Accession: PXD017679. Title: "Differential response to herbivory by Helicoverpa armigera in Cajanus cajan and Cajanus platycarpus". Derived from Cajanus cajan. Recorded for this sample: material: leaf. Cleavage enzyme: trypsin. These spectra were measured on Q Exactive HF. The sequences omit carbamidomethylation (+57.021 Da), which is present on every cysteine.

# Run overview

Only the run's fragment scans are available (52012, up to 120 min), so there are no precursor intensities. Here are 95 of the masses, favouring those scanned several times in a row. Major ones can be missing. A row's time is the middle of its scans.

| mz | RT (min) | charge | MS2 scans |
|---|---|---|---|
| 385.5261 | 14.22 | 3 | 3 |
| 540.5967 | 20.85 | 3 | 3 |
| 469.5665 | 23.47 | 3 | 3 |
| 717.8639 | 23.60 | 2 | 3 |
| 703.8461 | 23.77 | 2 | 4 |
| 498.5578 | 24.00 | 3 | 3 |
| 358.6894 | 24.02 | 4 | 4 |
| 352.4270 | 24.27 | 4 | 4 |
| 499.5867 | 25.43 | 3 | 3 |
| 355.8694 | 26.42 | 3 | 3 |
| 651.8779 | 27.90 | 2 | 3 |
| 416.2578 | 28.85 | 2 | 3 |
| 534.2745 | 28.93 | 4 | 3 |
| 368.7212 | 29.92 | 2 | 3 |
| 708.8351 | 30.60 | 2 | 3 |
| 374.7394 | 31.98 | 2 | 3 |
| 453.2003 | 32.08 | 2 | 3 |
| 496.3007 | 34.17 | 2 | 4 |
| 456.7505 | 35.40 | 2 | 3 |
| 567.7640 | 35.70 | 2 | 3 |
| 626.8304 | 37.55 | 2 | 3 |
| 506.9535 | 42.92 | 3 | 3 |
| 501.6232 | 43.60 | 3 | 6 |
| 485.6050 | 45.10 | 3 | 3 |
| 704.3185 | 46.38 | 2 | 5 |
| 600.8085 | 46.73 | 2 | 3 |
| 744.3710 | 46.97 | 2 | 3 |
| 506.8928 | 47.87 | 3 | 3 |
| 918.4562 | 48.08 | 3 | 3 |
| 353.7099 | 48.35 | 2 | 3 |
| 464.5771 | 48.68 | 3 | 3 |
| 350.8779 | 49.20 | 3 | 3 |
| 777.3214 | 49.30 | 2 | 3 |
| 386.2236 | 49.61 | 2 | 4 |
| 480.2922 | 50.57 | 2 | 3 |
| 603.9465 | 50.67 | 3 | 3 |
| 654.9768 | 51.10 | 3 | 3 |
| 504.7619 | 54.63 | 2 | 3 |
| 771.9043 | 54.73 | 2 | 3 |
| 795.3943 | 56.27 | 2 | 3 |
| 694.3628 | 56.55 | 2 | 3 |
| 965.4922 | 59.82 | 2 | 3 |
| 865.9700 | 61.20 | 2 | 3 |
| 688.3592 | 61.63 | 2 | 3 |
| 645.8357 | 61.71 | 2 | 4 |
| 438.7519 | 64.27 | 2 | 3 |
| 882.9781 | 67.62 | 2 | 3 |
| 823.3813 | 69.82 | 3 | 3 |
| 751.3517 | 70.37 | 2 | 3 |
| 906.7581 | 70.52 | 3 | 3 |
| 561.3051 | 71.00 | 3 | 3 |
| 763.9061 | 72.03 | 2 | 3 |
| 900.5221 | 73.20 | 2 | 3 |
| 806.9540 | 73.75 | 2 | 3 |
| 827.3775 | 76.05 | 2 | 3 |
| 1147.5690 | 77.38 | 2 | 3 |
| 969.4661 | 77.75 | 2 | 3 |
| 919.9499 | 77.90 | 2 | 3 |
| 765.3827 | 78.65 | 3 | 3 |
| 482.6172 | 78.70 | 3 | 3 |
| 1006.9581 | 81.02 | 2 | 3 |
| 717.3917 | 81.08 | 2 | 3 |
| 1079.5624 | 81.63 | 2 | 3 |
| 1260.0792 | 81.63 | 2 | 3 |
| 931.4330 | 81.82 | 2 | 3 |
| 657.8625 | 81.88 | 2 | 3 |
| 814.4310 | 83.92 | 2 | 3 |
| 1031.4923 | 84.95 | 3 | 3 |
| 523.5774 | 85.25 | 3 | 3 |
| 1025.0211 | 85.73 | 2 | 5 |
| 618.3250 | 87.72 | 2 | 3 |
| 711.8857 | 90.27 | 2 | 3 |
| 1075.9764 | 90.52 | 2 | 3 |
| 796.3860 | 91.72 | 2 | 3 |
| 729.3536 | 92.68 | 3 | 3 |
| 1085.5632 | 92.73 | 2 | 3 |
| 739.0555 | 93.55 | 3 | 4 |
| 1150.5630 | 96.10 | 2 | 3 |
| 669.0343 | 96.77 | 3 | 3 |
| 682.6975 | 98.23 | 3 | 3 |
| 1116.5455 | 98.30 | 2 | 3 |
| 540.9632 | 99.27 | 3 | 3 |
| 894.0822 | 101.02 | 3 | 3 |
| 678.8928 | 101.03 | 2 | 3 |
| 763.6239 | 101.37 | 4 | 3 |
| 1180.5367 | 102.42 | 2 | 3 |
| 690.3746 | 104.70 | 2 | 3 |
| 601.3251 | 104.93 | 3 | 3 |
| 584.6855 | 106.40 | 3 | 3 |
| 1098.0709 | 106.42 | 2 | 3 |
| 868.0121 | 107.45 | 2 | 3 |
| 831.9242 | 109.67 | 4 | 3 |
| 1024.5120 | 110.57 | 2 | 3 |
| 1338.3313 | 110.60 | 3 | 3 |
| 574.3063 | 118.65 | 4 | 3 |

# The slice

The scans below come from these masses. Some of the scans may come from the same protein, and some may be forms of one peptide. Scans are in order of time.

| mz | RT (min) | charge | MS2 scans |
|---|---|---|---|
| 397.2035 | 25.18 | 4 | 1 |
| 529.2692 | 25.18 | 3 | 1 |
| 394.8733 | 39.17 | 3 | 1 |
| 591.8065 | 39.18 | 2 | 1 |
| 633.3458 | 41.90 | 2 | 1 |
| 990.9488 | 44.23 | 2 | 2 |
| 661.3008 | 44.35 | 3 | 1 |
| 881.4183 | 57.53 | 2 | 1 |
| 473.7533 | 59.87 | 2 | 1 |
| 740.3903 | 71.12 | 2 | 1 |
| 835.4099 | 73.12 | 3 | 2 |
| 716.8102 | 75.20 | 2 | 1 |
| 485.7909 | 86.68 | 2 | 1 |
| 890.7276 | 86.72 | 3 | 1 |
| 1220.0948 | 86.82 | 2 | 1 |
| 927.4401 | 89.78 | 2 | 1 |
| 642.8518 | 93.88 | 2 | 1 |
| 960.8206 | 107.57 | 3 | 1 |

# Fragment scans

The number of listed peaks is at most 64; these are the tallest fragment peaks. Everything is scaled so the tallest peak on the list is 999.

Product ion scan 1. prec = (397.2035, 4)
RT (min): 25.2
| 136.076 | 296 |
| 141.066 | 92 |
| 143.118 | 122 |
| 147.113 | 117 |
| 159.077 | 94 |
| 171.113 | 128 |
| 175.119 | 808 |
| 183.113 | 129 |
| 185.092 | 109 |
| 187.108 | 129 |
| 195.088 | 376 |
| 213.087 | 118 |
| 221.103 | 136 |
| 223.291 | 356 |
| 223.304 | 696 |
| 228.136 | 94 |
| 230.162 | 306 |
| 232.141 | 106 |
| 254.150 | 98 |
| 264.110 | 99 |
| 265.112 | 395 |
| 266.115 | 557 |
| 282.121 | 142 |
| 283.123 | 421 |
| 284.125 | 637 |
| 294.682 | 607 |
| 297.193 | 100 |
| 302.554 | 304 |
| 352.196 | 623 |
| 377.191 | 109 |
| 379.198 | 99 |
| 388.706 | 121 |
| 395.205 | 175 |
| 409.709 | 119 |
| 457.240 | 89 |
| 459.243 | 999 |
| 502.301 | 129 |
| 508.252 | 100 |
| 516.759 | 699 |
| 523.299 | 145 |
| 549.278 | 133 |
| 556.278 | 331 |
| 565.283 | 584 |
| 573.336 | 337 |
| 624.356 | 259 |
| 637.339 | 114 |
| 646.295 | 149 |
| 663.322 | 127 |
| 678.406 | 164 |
Candidate: LGTANPDVDDEKRR 0.99
Source protein: Nephrocystin-3 (KK1_025601, A0A151SCJ7)
What each peak is: 141.066: int GT-H2O, 143.118: a(2), 159.077: int GT, 171.113: b(2), 175.119: y(1), 185.092: int PD-CO, 213.087: int PD, 230.162: y(3)²⁺, 254.150: b(3)-H2O, 294.682: y(4)²⁺, 352.196: y(5)²⁺, 377.191: y(9)³⁺, 409.709: y(6)²⁺, 457.240: b(5), 459.243: y(7)²⁺, 516.759: y(8)²⁺, 556.278: y(9)-H2O²⁺, 565.283: y(9)²⁺

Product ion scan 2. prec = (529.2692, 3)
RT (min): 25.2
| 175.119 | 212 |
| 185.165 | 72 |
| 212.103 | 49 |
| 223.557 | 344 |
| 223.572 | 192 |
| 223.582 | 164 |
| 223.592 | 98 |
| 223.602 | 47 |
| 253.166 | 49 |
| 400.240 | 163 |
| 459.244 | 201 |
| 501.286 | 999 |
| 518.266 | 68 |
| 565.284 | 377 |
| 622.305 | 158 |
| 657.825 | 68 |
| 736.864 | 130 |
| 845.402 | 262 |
Same neutral mass as scan 1, at another charge and at about the same time. The peaks in common include scan 1's y(1), y(7)²⁺ and y(9)²⁺.
Candidate: LGTANPDVDDEKRR 0.90
Source protein: Nephrocystin-3 (KK1_025601, A0A151SCJ7)
What each peak is: 175.119: y(1), 459.244: y(7)²⁺, 565.284: y(9)²⁺, 622.305: y(10)²⁺, 657.825: y(11)²⁺, 736.864: y(13)²⁺

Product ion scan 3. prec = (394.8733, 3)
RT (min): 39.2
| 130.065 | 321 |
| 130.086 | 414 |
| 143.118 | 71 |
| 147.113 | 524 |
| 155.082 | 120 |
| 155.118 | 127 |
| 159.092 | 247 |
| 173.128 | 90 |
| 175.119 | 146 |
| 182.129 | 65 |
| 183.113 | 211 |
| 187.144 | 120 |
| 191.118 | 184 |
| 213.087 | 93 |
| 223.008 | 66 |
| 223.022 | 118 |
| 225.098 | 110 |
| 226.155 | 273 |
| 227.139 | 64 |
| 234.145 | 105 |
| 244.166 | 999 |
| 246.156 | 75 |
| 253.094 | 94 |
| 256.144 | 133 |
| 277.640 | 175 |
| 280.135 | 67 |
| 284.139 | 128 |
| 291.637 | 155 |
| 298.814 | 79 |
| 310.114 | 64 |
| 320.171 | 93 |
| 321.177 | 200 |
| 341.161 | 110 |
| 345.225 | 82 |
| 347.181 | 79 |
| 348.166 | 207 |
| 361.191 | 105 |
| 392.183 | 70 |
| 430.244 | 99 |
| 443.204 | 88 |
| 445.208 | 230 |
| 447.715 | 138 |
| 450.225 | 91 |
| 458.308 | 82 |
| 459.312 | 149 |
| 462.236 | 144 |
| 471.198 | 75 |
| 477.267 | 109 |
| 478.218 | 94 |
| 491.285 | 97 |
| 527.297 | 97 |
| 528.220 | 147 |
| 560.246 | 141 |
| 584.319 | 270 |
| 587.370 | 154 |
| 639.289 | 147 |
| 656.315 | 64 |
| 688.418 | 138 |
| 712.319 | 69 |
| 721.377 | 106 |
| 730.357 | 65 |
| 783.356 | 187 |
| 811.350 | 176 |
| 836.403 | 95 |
Candidate: KAFDHGPWPK 0.99
Source protein: aldehyde dehydrogenase (NAD(+)) (KK1_012455, A0A151TGI9)
What each peak is: 130.086: y(1)-NH3, 147.113: y(1), 155.082: int GP, 159.092: Imm-W, 182.129: b(2)-H2O, 183.113: b(2)-NH3, 225.098: int DH-CO, 226.155: y(2)-H2O, 227.139: y(2)-NH3, 244.166: y(2), 253.094: int DH, 256.144: int PW-CO, 284.139: int PW, 291.637: b(5)-NH3²⁺, 310.114: int DHG, 341.161: int GPW, 361.191: y(6)²⁺, 430.244: y(3), 445.208: b(4)-NH3, 462.236: b(4), 471.198: int AFDH, 478.218: int HGPW, 527.297: y(4), 584.319: y(5), 639.289: b(6)-NH3, 656.315: b(6), 721.377: y(6), 836.403: y(7)

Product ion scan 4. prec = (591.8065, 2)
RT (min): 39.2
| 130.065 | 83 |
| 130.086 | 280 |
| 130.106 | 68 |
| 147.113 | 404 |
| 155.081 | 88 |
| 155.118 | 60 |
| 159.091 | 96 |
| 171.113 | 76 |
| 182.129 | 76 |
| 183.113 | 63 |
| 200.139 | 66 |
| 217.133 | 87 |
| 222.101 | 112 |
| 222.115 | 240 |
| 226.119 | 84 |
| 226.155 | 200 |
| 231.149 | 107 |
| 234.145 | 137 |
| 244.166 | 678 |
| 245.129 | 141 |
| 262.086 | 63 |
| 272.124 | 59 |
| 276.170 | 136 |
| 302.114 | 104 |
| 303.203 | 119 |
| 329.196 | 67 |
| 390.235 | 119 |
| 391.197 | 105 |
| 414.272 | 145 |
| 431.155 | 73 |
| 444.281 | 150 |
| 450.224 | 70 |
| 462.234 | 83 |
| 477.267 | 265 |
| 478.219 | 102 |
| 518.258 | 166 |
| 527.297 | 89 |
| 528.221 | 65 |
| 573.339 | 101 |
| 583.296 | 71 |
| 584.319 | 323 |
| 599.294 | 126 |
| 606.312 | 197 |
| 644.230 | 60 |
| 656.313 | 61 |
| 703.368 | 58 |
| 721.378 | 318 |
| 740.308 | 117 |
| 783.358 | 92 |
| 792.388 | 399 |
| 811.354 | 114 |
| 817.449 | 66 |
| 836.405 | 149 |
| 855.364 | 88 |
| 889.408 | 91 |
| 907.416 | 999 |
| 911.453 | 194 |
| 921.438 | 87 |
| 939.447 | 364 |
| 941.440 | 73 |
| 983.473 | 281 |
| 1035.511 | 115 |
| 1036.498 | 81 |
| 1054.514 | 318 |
The same neutral mass as scan 3, at another charge and at about the same time. Recurring here: that scan's b(4), b(6), y(1), y(2), y(4), y(5), y(6) and y(7).
Candidate: KAFDHGPWPK 0.99
Source protein: aldehyde dehydrogenase (NAD(+)) (KK1_012455, A0A151TGI9)
What each peak is: 130.086: y(1)-NH3, 147.113: y(1), 155.081: int GP, 159.091: Imm-W, 182.129: b(2)-H2O, 183.113: b(2)-NH3, 200.139: b(2), 226.155: y(2)-H2O, 244.166: y(2), 329.196: b(3)-H2O, 462.234: b(4), 478.219: int HGPW, 527.297: y(4), 583.296: precursor-NH3²⁺, 584.319: y(5), 599.294: b(5), 656.313: b(6), 721.378: y(6), 836.405: y(7), 911.453: a(8), 921.438: b(8)-H2O, 939.447: b(8), 983.473: y(8), 1036.498: b(9), 1054.514: y(9)
Likely co-fragmented peptide: FKDWESSGVK (2+, m/z 591.79): 276.170: b(2), 303.203: y(3), 390.235: y(4), 391.197: b(3), 477.267: y(5), 606.312: y(6), 792.388: y(7), 907.416: y(8), 1035.511: y(9)

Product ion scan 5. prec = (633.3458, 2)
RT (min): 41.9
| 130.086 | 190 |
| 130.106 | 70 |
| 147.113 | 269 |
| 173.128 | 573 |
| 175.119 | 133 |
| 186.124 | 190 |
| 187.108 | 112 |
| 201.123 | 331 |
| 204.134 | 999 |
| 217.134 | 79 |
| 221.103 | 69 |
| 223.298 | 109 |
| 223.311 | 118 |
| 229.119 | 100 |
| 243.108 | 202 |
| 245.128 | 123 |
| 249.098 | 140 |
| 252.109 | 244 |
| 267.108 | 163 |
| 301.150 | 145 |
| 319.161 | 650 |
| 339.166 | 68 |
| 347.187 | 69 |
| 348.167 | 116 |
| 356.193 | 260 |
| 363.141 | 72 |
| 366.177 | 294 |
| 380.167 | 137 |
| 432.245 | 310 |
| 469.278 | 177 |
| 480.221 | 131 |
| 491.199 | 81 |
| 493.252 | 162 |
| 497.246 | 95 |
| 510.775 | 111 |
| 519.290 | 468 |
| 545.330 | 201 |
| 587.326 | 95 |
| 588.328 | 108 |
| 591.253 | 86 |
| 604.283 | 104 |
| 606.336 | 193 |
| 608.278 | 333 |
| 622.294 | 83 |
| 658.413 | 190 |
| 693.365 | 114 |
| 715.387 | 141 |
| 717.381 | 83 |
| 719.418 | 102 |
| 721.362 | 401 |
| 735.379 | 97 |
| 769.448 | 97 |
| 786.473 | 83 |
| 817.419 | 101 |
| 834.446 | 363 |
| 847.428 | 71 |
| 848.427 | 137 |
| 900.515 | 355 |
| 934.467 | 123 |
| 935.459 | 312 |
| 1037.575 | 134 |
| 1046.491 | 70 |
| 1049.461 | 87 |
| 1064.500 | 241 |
Candidate: VEHNQLLIDGK 0.99
Source protein: aldehyde dehydrogenase (NAD(+)) (KK1_012455, A0A151TGI9)
What each peak is: 130.086: y(1)-NH3, 147.113: y(1), 186.124: y(2)-H2O, 187.108: y(2)-NH3, 201.123: a(2), 204.134: y(2), 229.119: b(2), 243.108: int NQ, 249.098: int EH-H2O, 252.109: int HN, 267.108: int EH, 301.150: y(3)-H2O, 319.161: y(3), 348.167: b(3)-H2O, 356.193: int NQL, 366.177: b(3), 380.167: int HNQ, 432.245: y(4), 469.278: int NQLL, 480.221: b(4), 493.252: int HNQL, 510.775: y(9)-NH3²⁺, 519.290: y(9)²⁺, 545.330: y(5), 591.253: b(5)-NH3, 608.278: b(5), 658.413: y(6), 693.365: a(6), 721.362: b(6), 769.448: y(7)-NH3, 786.473: y(7), 817.419: b(7)-NH3, 834.446: b(7), 900.515: y(8), 1037.575: y(9)

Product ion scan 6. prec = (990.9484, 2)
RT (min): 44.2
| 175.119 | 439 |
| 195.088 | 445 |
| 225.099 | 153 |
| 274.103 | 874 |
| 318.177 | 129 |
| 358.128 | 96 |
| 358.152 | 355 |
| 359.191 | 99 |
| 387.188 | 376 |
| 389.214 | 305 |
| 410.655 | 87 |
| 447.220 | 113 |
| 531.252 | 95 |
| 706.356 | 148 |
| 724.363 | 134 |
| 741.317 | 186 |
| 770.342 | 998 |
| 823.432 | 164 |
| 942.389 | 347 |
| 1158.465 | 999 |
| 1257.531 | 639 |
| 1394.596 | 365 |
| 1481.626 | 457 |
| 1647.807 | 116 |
Candidate: TGDLISHVSEGDHEDVDR 0.99
Source protein: aldehyde dehydrogenase (NAD(+)) (KK1_012455, A0A151TGI9)
What each peak is: 175.119: y(1), 225.099: int SH, 274.103: b(3), 359.191: a(4), 387.188: b(4), 389.214: y(3), 706.356: b(7)-H2O, 724.363: b(7), 741.317: y(13)²⁺, 770.342: y(6), 823.432: b(8), 942.389: y(8), 1158.465: y(10), 1257.531: y(11), 1394.596: y(12), 1481.626: y(13)

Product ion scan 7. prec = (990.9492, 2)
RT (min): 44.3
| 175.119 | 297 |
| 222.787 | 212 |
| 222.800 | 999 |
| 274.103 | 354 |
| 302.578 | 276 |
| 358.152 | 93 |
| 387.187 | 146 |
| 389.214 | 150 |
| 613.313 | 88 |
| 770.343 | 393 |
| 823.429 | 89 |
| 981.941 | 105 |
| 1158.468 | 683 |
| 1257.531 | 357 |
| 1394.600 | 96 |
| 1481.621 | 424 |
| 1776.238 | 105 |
Same precursor as scan 6 and at about the same time. The peaks in common include that scan's b(8), y(1), y(3), y(6), y(10), y(11), y(12) and y(13).
Candidate: TGDLISHVSEGDHEDVDR 0.99
Source protein: aldehyde dehydrogenase (NAD(+)) (KK1_012455, A0A151TGI9)
What each peak is: 175.119: y(1), 274.103: b(3), 387.187: b(4), 389.214: y(3), 770.343: y(6), 823.429: b(8), 981.941: precursor-H2O²⁺, 1158.468: y(10), 1257.531: y(11), 1394.600: y(12), 1481.621: y(13)

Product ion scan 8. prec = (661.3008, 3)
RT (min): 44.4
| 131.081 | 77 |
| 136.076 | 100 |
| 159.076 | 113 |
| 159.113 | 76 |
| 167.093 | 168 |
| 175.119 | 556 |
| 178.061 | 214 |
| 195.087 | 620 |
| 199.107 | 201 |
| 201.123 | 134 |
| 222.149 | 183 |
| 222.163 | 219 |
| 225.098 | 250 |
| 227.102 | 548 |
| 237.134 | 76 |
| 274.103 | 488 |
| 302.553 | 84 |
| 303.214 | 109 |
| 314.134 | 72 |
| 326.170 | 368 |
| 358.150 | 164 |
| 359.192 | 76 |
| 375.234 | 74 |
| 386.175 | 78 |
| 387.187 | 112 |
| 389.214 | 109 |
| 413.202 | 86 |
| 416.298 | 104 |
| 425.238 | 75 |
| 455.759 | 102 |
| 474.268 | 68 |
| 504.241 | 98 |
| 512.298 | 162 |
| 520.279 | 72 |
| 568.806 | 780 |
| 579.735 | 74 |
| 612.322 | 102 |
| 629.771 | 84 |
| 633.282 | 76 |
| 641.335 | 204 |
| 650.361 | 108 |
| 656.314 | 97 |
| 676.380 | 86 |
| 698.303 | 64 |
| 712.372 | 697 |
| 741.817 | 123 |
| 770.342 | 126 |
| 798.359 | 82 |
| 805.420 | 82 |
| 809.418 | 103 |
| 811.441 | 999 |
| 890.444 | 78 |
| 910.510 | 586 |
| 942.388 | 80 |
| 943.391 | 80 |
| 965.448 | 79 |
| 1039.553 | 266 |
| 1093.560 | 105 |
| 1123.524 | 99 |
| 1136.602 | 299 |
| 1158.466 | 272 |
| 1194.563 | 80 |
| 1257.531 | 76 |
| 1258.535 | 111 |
Candidate: TGDLISHVSEGDHEDVDR via the M+1 peak 0.99
Source protein: aldehyde dehydrogenase (NAD(+)) (KK1_012455, A0A151TGI9)
What each peak is: 131.081: a(2), 159.076: b(2), 175.119: y(1), 274.103: b(3), 359.192: a(4), 387.187: b(4), 389.214: y(3), 504.241: y(4), 579.735: y(10)²⁺, 633.282: y(5), 770.342: y(6), 805.420: b(8)-H2O, 942.388: y(8), 943.391: y(8) iso1, 1158.466: y(10), 1257.531: y(11), 1258.535: y(11) iso1

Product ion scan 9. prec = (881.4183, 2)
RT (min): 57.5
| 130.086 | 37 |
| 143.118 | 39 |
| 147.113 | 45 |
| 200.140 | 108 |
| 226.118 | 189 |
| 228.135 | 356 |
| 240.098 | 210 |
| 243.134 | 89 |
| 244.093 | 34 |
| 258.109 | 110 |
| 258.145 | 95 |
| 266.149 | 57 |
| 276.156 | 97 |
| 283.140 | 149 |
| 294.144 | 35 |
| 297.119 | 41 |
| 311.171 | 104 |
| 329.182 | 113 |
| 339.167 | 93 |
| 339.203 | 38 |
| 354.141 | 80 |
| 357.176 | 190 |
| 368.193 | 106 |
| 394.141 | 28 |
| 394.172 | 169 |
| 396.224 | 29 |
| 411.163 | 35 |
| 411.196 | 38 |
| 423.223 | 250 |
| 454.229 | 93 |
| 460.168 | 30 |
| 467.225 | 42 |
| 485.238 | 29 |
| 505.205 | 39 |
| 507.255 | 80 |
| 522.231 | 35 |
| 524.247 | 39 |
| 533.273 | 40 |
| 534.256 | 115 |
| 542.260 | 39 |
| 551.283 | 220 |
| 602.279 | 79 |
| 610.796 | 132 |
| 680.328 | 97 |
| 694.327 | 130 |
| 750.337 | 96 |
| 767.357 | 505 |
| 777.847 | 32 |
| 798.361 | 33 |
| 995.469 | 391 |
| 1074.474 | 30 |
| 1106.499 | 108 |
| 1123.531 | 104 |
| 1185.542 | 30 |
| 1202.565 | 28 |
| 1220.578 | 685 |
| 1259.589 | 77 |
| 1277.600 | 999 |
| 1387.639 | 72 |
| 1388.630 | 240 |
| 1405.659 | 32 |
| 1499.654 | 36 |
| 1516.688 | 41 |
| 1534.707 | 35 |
Candidate: GGIEQGPQIDSEQFEK 0.99
Source protein: aldehyde dehydrogenase (NAD(+)) (KK1_012455, A0A151TGI9)
What each peak is: 130.086: y(1)-NH3, 147.113: y(1), 200.140: a(3), 226.118: int PQ, 228.135: b(3), 240.098: int EQ-H2O, 243.134: int IE, 258.109: int EQ, 258.145: y(2)-H2O, 276.156: y(2), 283.140: int QGP, 329.182: a(4), 339.167: b(4)-H2O, 339.203: int PQI, 357.176: b(4), 396.224: int GPQI, 411.196: int QGPQ, 423.223: y(3), 454.229: int PQID, 460.168: int DSEQ, 467.225: b(5)-H2O, 485.238: b(5), 524.247: b(6)-H2O, 533.273: y(4)-H2O, 534.256: y(4)-NH3, 542.260: b(6), 551.283: y(4), 602.279: y(10)-NH3²⁺, 610.796: y(10)²⁺, 680.328: y(5), 694.327: y(12)-H2O²⁺, 750.337: b(8)-NH3, 767.357: b(8), 995.469: b(10), 1106.499: y(9)-NH3, 1123.531: y(9), 1202.565: y(10)-H2O, 1220.578: y(10), 1259.589: y(11)-H2O, 1277.600: y(11), 1387.639: y(12)-H2O, 1388.630: y(12)-NH3, 1405.659: y(12), 1516.688: y(13)-H2O, 1534.707: y(13)

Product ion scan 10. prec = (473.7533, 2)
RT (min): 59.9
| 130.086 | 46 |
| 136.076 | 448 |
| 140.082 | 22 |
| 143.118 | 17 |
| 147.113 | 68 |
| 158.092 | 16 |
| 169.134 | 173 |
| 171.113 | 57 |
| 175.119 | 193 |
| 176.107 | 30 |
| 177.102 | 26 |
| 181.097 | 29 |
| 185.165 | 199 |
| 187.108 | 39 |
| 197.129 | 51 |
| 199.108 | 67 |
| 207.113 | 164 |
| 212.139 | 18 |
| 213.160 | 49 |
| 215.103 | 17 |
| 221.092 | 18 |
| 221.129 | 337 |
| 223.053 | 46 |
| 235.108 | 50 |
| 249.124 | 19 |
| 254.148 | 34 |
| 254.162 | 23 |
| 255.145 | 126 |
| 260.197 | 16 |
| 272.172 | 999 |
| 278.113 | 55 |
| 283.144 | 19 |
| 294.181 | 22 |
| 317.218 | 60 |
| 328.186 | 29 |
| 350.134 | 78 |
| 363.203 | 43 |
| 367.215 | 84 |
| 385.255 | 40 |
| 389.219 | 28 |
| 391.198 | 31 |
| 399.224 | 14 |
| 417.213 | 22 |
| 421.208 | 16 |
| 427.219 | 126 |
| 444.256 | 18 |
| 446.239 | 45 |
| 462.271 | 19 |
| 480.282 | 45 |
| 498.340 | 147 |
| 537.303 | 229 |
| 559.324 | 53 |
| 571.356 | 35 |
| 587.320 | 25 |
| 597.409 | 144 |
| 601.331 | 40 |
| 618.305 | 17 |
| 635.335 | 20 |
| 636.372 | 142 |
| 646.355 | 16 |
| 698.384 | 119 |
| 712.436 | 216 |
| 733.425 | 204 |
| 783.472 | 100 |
Candidate: TFPTIDPR 0.45; or TFPTLDPR 0.45
These differ only by I and L, which have the same mass.
Source protein: aldehyde dehydrogenase (NAD(+)) (KK1_012455, A0A151TGI9)
What each peak is under the best match: 158.092: y(1)-NH3, 175.119: y(1), 221.129: a(2), 249.124: b(2), 254.162: y(2)-H2O, 255.145: y(2)-NH3, 272.172: y(2), 427.219: int PTID, 601.331: y(5), 698.384: y(6)
Likely co-fragmented peptide: LVPVGYGIK (2+, m/z 473.29): 147.113: y(1), 213.160: b(2), 260.197: y(2), 317.218: y(3), 480.282: y(4), 537.303: y(5), 636.372: y(6), 733.425: y(7)

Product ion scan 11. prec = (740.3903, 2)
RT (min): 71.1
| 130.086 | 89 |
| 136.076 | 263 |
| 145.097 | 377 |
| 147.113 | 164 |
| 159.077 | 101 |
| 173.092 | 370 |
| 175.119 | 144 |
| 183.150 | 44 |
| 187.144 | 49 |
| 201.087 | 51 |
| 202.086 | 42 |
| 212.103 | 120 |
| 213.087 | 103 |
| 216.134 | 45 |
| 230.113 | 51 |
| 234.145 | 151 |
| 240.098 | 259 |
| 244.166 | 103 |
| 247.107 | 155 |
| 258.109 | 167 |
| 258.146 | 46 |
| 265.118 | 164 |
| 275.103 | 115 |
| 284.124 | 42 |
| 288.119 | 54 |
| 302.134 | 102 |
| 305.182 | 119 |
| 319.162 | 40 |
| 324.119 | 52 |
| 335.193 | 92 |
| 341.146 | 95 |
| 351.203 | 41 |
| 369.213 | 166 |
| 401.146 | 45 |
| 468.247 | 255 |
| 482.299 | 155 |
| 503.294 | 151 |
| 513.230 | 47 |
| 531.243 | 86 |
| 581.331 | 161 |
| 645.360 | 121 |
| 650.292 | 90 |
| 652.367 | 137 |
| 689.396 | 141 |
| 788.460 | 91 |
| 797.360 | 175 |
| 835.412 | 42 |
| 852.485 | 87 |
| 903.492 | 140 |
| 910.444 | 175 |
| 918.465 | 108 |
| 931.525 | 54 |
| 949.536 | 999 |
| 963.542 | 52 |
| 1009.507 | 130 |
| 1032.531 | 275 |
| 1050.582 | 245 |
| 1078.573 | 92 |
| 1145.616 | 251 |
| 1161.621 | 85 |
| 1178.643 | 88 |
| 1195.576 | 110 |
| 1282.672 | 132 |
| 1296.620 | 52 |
Candidate: TAEQTPLSALYASK 0.99
Source protein: aldehyde dehydrogenase (NAD(+)) (KK1_012455, A0A151TGI9)
What each peak is: 130.086: y(1)-NH3, 136.076: Imm-Y, 145.097: a(2), 147.113: y(1), 159.077: int SA, 173.092: b(2), 201.087: int AE, 212.103: int QT-H2O, 216.134: y(2)-H2O, 230.113: int QT, 234.145: y(2), 240.098: int EQ-H2O, 258.109: int EQ, 284.124: b(3)-H2O, 302.134: b(3), 305.182: y(3), 369.213: int PLSA, 468.247: y(4), 482.299: int PLSAL, 513.230: b(5)-H2O, 531.243: b(5), 581.331: y(5), 645.360: int PLSALY, 652.367: y(6), 852.485: y(8), 931.525: y(9)-H2O, 949.536: y(9), 1050.582: y(10), 1161.621: y(11)-NH3, 1178.643: y(11)
Likely co-fragmented peptide: SPTGEVIFGGETMR (2+, m/z 740.86): 175.119: y(1), 650.292: y(6), 797.360: y(7), 910.444: y(8), 1195.576: y(11), 1296.620: y(12)

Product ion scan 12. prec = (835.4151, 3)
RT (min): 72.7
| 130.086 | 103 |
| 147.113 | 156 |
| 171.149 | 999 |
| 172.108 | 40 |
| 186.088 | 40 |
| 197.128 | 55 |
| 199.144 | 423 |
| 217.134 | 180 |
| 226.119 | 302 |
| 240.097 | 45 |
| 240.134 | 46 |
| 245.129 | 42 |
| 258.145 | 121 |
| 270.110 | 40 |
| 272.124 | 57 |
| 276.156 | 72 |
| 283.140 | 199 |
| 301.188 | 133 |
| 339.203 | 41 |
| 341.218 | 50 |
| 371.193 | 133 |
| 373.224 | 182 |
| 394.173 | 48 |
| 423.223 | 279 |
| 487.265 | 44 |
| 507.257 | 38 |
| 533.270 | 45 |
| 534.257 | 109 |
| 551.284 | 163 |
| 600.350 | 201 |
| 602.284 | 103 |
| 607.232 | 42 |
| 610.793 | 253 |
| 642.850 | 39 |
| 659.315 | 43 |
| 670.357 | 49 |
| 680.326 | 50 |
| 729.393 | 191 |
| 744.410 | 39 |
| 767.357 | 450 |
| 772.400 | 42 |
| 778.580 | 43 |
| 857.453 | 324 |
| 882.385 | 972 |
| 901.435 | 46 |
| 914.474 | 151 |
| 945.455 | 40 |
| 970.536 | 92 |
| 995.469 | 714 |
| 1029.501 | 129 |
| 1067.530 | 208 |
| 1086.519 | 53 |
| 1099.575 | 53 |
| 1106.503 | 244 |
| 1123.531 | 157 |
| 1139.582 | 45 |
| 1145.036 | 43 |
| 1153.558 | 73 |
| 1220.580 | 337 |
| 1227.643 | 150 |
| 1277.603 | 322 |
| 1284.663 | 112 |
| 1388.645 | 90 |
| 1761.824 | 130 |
Compared with scan 9, this peptide measures about 742.40 Da heavier. The peaks in common include that scan's y(2), y(3), y(4), y(5), y(9), y(10), y(10)²⁺ and y(11). Moved by the same mass: that scan's b(3) to 970.536 (b(10) here), b(4) to 1099.575 (b(11) here), b(5) to 1227.643 (b(12) here), b(6) to 1284.663 (b(13) here).
Candidate: VVGDPFKGGIEQGPQIDSEQFEK 0.99
Source protein: aldehyde dehydrogenase (NAD(+)) (KK1_012455, A0A151TGI9)
What each peak is: 130.086: y(1)-NH3, 147.113: y(1), 171.149: a(2), 186.088: int QG, 199.144: b(2), 217.134: int PF-CO, 226.119: int PQ, 245.129: int PF, 258.145: y(2)-H2O, 270.110: int GDP, 272.124: int VGD, 276.156: y(2), 283.140: int QGP, 339.203: int PQI, 371.193: b(4), 373.224: int PFK, 423.223: y(3), 487.265: int PFKGG, 533.270: y(4)-H2O, 534.257: y(4)-NH3, 551.284: y(4), 600.350: int PFKGGI, 602.284: y(10)-NH3²⁺, 610.793: y(10)²⁺, 680.326: y(5), 767.357: y(6), 857.453: b(9), 882.385: y(7), 970.536: b(10), 995.469: y(8), 1067.530: y(19)²⁺, 1099.575: b(11), 1106.503: y(9)-NH3, 1123.531: y(9), 1145.036: y(21)-NH3²⁺, 1153.558: y(21)²⁺, 1220.580: y(10), 1227.643: b(12), 1277.603: y(11), 1284.663: b(13), 1388.645: y(12)-NH3, 1761.824: y(16)

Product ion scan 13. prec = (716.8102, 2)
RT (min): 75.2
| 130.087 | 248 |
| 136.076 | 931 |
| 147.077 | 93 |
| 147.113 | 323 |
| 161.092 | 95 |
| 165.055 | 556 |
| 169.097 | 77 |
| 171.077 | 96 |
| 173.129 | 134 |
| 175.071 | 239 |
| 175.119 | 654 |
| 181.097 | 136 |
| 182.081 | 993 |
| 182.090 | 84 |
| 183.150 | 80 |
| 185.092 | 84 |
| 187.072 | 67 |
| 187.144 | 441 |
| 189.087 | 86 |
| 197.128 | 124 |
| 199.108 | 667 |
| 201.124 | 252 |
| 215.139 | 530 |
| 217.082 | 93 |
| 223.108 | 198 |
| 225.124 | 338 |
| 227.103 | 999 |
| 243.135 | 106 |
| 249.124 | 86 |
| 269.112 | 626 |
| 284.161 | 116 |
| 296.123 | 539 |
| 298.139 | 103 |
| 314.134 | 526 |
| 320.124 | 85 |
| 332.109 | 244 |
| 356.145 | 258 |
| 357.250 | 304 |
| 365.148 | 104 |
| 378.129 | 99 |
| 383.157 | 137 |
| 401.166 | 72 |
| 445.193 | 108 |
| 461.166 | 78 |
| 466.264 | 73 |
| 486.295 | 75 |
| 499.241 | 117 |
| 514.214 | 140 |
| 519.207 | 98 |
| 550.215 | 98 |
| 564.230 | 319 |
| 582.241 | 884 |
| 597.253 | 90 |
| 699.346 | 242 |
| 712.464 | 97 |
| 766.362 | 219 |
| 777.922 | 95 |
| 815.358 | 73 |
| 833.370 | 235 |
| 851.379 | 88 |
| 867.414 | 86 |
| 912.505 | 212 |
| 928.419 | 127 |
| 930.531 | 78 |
Candidate: no peptide assigned

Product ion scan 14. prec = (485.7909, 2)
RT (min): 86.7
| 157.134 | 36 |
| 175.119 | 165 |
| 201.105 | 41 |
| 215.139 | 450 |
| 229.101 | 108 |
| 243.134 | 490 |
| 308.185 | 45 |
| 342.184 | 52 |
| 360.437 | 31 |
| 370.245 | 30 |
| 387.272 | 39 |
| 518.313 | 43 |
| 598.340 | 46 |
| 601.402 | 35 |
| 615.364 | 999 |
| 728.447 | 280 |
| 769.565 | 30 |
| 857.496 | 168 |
Candidate: IEIPMLVR 0.99
Source protein: aldehyde dehydrogenase (NAD(+)) (KK1_012455, A0A151TGI9)
What each peak is: 175.119: y(1), 201.105: int PM-CO, 215.139: a(2), 229.101: int PM, 243.134: b(2), 308.185: y(5)²⁺, 342.184: int IPM, 370.245: y(3)-NH3, 387.272: y(3), 518.313: y(4), 598.340: y(5)-NH3, 615.364: y(5), 728.447: y(6), 857.496: y(7)

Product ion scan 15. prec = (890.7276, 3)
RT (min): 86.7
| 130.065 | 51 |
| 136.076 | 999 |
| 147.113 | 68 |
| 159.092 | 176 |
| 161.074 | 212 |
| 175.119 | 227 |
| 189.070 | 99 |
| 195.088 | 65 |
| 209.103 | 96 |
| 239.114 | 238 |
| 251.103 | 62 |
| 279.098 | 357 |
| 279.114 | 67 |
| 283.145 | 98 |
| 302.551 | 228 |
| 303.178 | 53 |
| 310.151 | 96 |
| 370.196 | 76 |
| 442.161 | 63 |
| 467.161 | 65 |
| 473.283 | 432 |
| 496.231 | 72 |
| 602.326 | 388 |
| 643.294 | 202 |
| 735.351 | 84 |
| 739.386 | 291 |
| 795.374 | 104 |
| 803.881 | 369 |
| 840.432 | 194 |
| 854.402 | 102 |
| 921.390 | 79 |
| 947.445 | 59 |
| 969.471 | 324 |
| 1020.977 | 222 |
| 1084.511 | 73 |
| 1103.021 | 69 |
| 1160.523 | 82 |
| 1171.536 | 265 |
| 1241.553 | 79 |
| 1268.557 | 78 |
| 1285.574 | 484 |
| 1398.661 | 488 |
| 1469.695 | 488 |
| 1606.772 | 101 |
Candidate: GMYDYFWTHALNSDETHEGIQR 0.99
Source protein: Carboxypeptidase (KK1_027301, A0A151S876)
What each peak is: 136.076: Imm-Y, 159.092: Imm-W, 161.074: a(2), 175.119: y(1), 189.070: b(2), 209.103: int HA, 239.114: int TH, 251.103: int YD-CO, 279.098: int YD, 303.178: y(2), 310.151: int THA, 370.196: y(6)²⁺, 442.161: int YDY, 467.161: b(4), 473.283: y(4), 496.231: int WTHA, 602.326: y(5), 643.294: y(11)²⁺, 735.351: y(13)²⁺, 739.386: y(6), 795.374: y(14)-NH3²⁺, 803.881: y(14)²⁺, 840.432: y(7), 854.402: y(15)²⁺, 947.445: y(16)²⁺, 969.471: y(8), 1020.977: y(17)²⁺, 1084.511: y(9), 1171.536: y(10), 1241.553: y(20)²⁺, 1268.557: y(11)-NH3, 1285.574: y(11), 1398.661: y(12), 1469.695: y(13), 1606.772: y(14)

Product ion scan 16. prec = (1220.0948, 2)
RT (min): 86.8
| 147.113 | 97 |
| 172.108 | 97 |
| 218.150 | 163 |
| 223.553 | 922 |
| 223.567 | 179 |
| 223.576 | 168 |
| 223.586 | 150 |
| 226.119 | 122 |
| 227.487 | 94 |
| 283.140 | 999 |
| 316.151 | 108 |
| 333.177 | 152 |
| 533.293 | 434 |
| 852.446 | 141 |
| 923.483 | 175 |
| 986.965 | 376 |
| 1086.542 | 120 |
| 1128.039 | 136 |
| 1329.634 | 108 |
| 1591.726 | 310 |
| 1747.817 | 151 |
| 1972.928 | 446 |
Candidate: ALPGQPQGVDFDQYAGYVTVDAK 0.99
Source protein: Carboxypeptidase (KK1_027301, A0A151S876)
What each peak is: 147.113: y(1), 218.150: y(2), 226.119: int QP, 283.140: int PGQ, 316.151: y(3)-NH3, 333.177: y(3), 533.293: y(5), 852.446: y(8), 923.483: y(9), 986.965: y(18)²⁺, 1086.542: y(10), 1128.039: y(21)²⁺, 1329.634: y(12), 1591.726: y(14), 1747.817: y(16), 1972.928: y(18)

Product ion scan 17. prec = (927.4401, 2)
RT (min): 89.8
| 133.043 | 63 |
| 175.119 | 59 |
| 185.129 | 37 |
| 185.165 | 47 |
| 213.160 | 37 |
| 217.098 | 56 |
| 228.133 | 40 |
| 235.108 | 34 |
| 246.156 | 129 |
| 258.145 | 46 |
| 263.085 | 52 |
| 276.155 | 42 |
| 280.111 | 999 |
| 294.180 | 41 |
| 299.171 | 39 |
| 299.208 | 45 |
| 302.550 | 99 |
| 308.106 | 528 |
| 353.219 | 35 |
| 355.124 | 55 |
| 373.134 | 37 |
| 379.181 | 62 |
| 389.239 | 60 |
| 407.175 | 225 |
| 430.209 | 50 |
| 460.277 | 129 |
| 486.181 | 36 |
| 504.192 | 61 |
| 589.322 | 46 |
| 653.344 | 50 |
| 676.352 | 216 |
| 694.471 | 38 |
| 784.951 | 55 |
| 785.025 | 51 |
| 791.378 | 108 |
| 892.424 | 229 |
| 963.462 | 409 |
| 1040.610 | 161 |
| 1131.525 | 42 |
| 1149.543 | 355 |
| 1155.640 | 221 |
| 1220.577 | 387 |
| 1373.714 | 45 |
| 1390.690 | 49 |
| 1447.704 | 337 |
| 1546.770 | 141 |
Candidate: unknown

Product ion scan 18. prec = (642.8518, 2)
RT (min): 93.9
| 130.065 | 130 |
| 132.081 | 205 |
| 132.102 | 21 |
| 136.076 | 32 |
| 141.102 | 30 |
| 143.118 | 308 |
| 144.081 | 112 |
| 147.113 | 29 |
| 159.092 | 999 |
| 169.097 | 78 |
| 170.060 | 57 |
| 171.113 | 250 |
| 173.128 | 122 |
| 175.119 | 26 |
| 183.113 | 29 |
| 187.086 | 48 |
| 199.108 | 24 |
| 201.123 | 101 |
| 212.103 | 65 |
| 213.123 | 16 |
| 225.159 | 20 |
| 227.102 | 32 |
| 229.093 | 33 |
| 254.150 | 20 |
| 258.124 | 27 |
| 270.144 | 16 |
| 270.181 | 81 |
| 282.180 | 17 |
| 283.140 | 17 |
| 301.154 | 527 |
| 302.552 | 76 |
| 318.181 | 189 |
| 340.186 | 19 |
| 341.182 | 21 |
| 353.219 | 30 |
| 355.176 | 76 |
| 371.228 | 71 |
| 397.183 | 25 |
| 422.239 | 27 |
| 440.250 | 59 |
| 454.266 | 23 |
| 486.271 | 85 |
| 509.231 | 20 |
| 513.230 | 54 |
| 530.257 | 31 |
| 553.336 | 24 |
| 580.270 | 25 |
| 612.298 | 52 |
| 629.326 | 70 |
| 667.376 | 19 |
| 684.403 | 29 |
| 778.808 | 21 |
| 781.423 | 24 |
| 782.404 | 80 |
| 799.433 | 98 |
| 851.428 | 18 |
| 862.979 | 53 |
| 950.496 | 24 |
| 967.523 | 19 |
Candidate: AVVTSLNNPAWL 0.99
Source protein: aldehyde dehydrogenase (NAD(+)) (KK1_012455, A0A151TGI9)
What each peak is: 132.102: y(1), 141.102: int PA-CO, 143.118: a(2), 159.092: Imm-W, 169.097: int PA, 171.113: b(2), 173.128: int VT-CO, 183.113: int VT-H2O, 201.123: int VT, 212.103: int NP, 229.093: int NN, 258.124: int AW, 270.181: b(3), 283.140: int NPA, 318.181: y(2), 353.219: b(4)-H2O, 355.176: int PAW, 371.228: b(4), 397.183: int NNPA, 440.250: b(5)-H2O, 486.271: y(4), 553.336: b(6)-H2O, 667.376: b(7)-H2O, 781.423: b(8)-H2O, 782.404: b(8)-NH3, 799.433: b(8), 950.496: b(10)-NH3, 967.523: b(10)

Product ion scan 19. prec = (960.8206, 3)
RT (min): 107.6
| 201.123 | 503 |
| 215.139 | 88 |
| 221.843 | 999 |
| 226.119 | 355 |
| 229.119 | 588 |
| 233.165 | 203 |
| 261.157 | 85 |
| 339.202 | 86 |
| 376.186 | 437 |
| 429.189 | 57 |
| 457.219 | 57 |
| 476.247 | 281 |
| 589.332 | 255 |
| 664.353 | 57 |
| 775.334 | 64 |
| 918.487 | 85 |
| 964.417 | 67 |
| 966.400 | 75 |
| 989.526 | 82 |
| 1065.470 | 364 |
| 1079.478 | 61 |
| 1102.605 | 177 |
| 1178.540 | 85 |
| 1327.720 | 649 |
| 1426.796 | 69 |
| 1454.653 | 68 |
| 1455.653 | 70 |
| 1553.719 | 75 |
Candidate: DLFITGESYAGHYVPQLADTILTNNK 0.90
Source protein: Carboxypeptidase (KK1_027301, A0A151S876)
What each peak is: 201.123: a(2), 215.139: int IT, 226.119: int PQ, 229.119: b(2), 261.157: y(2), 339.202: int PQL, 376.186: b(3), 429.189: int YAGH, 457.219: int GHYV, 476.247: y(4), 589.332: y(5), 664.353: y(12)²⁺, 918.487: y(8), 989.526: y(9), 1102.605: y(10), 1327.720: y(12), 1426.796: y(13), 1454.653: b(13), 1455.653: b(13) iso1, 1553.719: b(14)

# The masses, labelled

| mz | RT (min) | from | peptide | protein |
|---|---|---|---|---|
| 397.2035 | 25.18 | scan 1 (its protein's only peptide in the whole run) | LGTANPDVDDEKRR | Nephrocystin-3 (A0A151SCJ7) (rests on one peptide) |
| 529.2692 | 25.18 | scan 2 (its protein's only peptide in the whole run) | LGTANPDVDDEKRR | Nephrocystin-3 (A0A151SCJ7) (rests on one peptide) |
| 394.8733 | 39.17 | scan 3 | KAFDHGPWPK | aldehyde dehydrogenase (NAD(+)) (A0A151TGI9) |
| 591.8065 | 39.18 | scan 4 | KAFDHGPWPK | aldehyde dehydrogenase (NAD(+)) (A0A151TGI9) |
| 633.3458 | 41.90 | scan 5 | VEHNQLLIDGK | aldehyde dehydrogenase (NAD(+)) (A0A151TGI9) |
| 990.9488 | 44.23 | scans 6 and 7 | TGDLISHVSEGDHEDVDR | aldehyde dehydrogenase (NAD(+)) (A0A151TGI9) |
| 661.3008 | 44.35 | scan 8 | TGDLISHVSEGDHEDVDR via the M+1 peak | aldehyde dehydrogenase (NAD(+)) (A0A151TGI9) |
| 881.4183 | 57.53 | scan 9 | GGIEQGPQIDSEQFEK | aldehyde dehydrogenase (NAD(+)) (A0A151TGI9) |
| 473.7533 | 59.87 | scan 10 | TFPTIDPR (I or L uncertain) | aldehyde dehydrogenase (NAD(+)) (A0A151TGI9) |
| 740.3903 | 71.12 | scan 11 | TAEQTPLSALYASK | aldehyde dehydrogenase (NAD(+)) (A0A151TGI9) |
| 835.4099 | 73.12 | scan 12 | VVGDPFKGGIEQGPQIDSEQFEK | aldehyde dehydrogenase (NAD(+)) (A0A151TGI9) |
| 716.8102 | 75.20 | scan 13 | unassigned | - |
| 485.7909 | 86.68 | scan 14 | IEIPMLVR | aldehyde dehydrogenase (NAD(+)) (A0A151TGI9) |
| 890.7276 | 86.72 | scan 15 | GMYDYFWTHALNSDETHEGIQR | Carboxypeptidase (A0A151S876) |
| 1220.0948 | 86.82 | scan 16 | ALPGQPQGVDFDQYAGYVTVDAK | Carboxypeptidase (A0A151S876) |
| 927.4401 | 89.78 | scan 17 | unassigned | - |
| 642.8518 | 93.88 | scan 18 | AVVTSLNNPAWL | aldehyde dehydrogenase (NAD(+)) (A0A151TGI9) |
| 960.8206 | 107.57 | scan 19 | DLFITGESYAGHYVPQLADTILTNNK | Carboxypeptidase (A0A151S876) |

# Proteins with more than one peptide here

- Scans 3, 4, 5, 6, 7, 8, 9, 10, 11, 12, 14 and 18: 9 peptides of aldehyde dehydrogenase (NAD(+)) (KK1_012455, A0A151TGI9). These scans cover residues 54-64, 73-98, 105-114, 156-163, 229-242, 366-388 and 526-537 of its 537 residues.
- Scans 15, 16 and 19: 3 peptides of Carboxypeptidase (KK1_027301, A0A151S876). These scans cover residues 79-101, 218-243 and 270-291 of its 489 residues.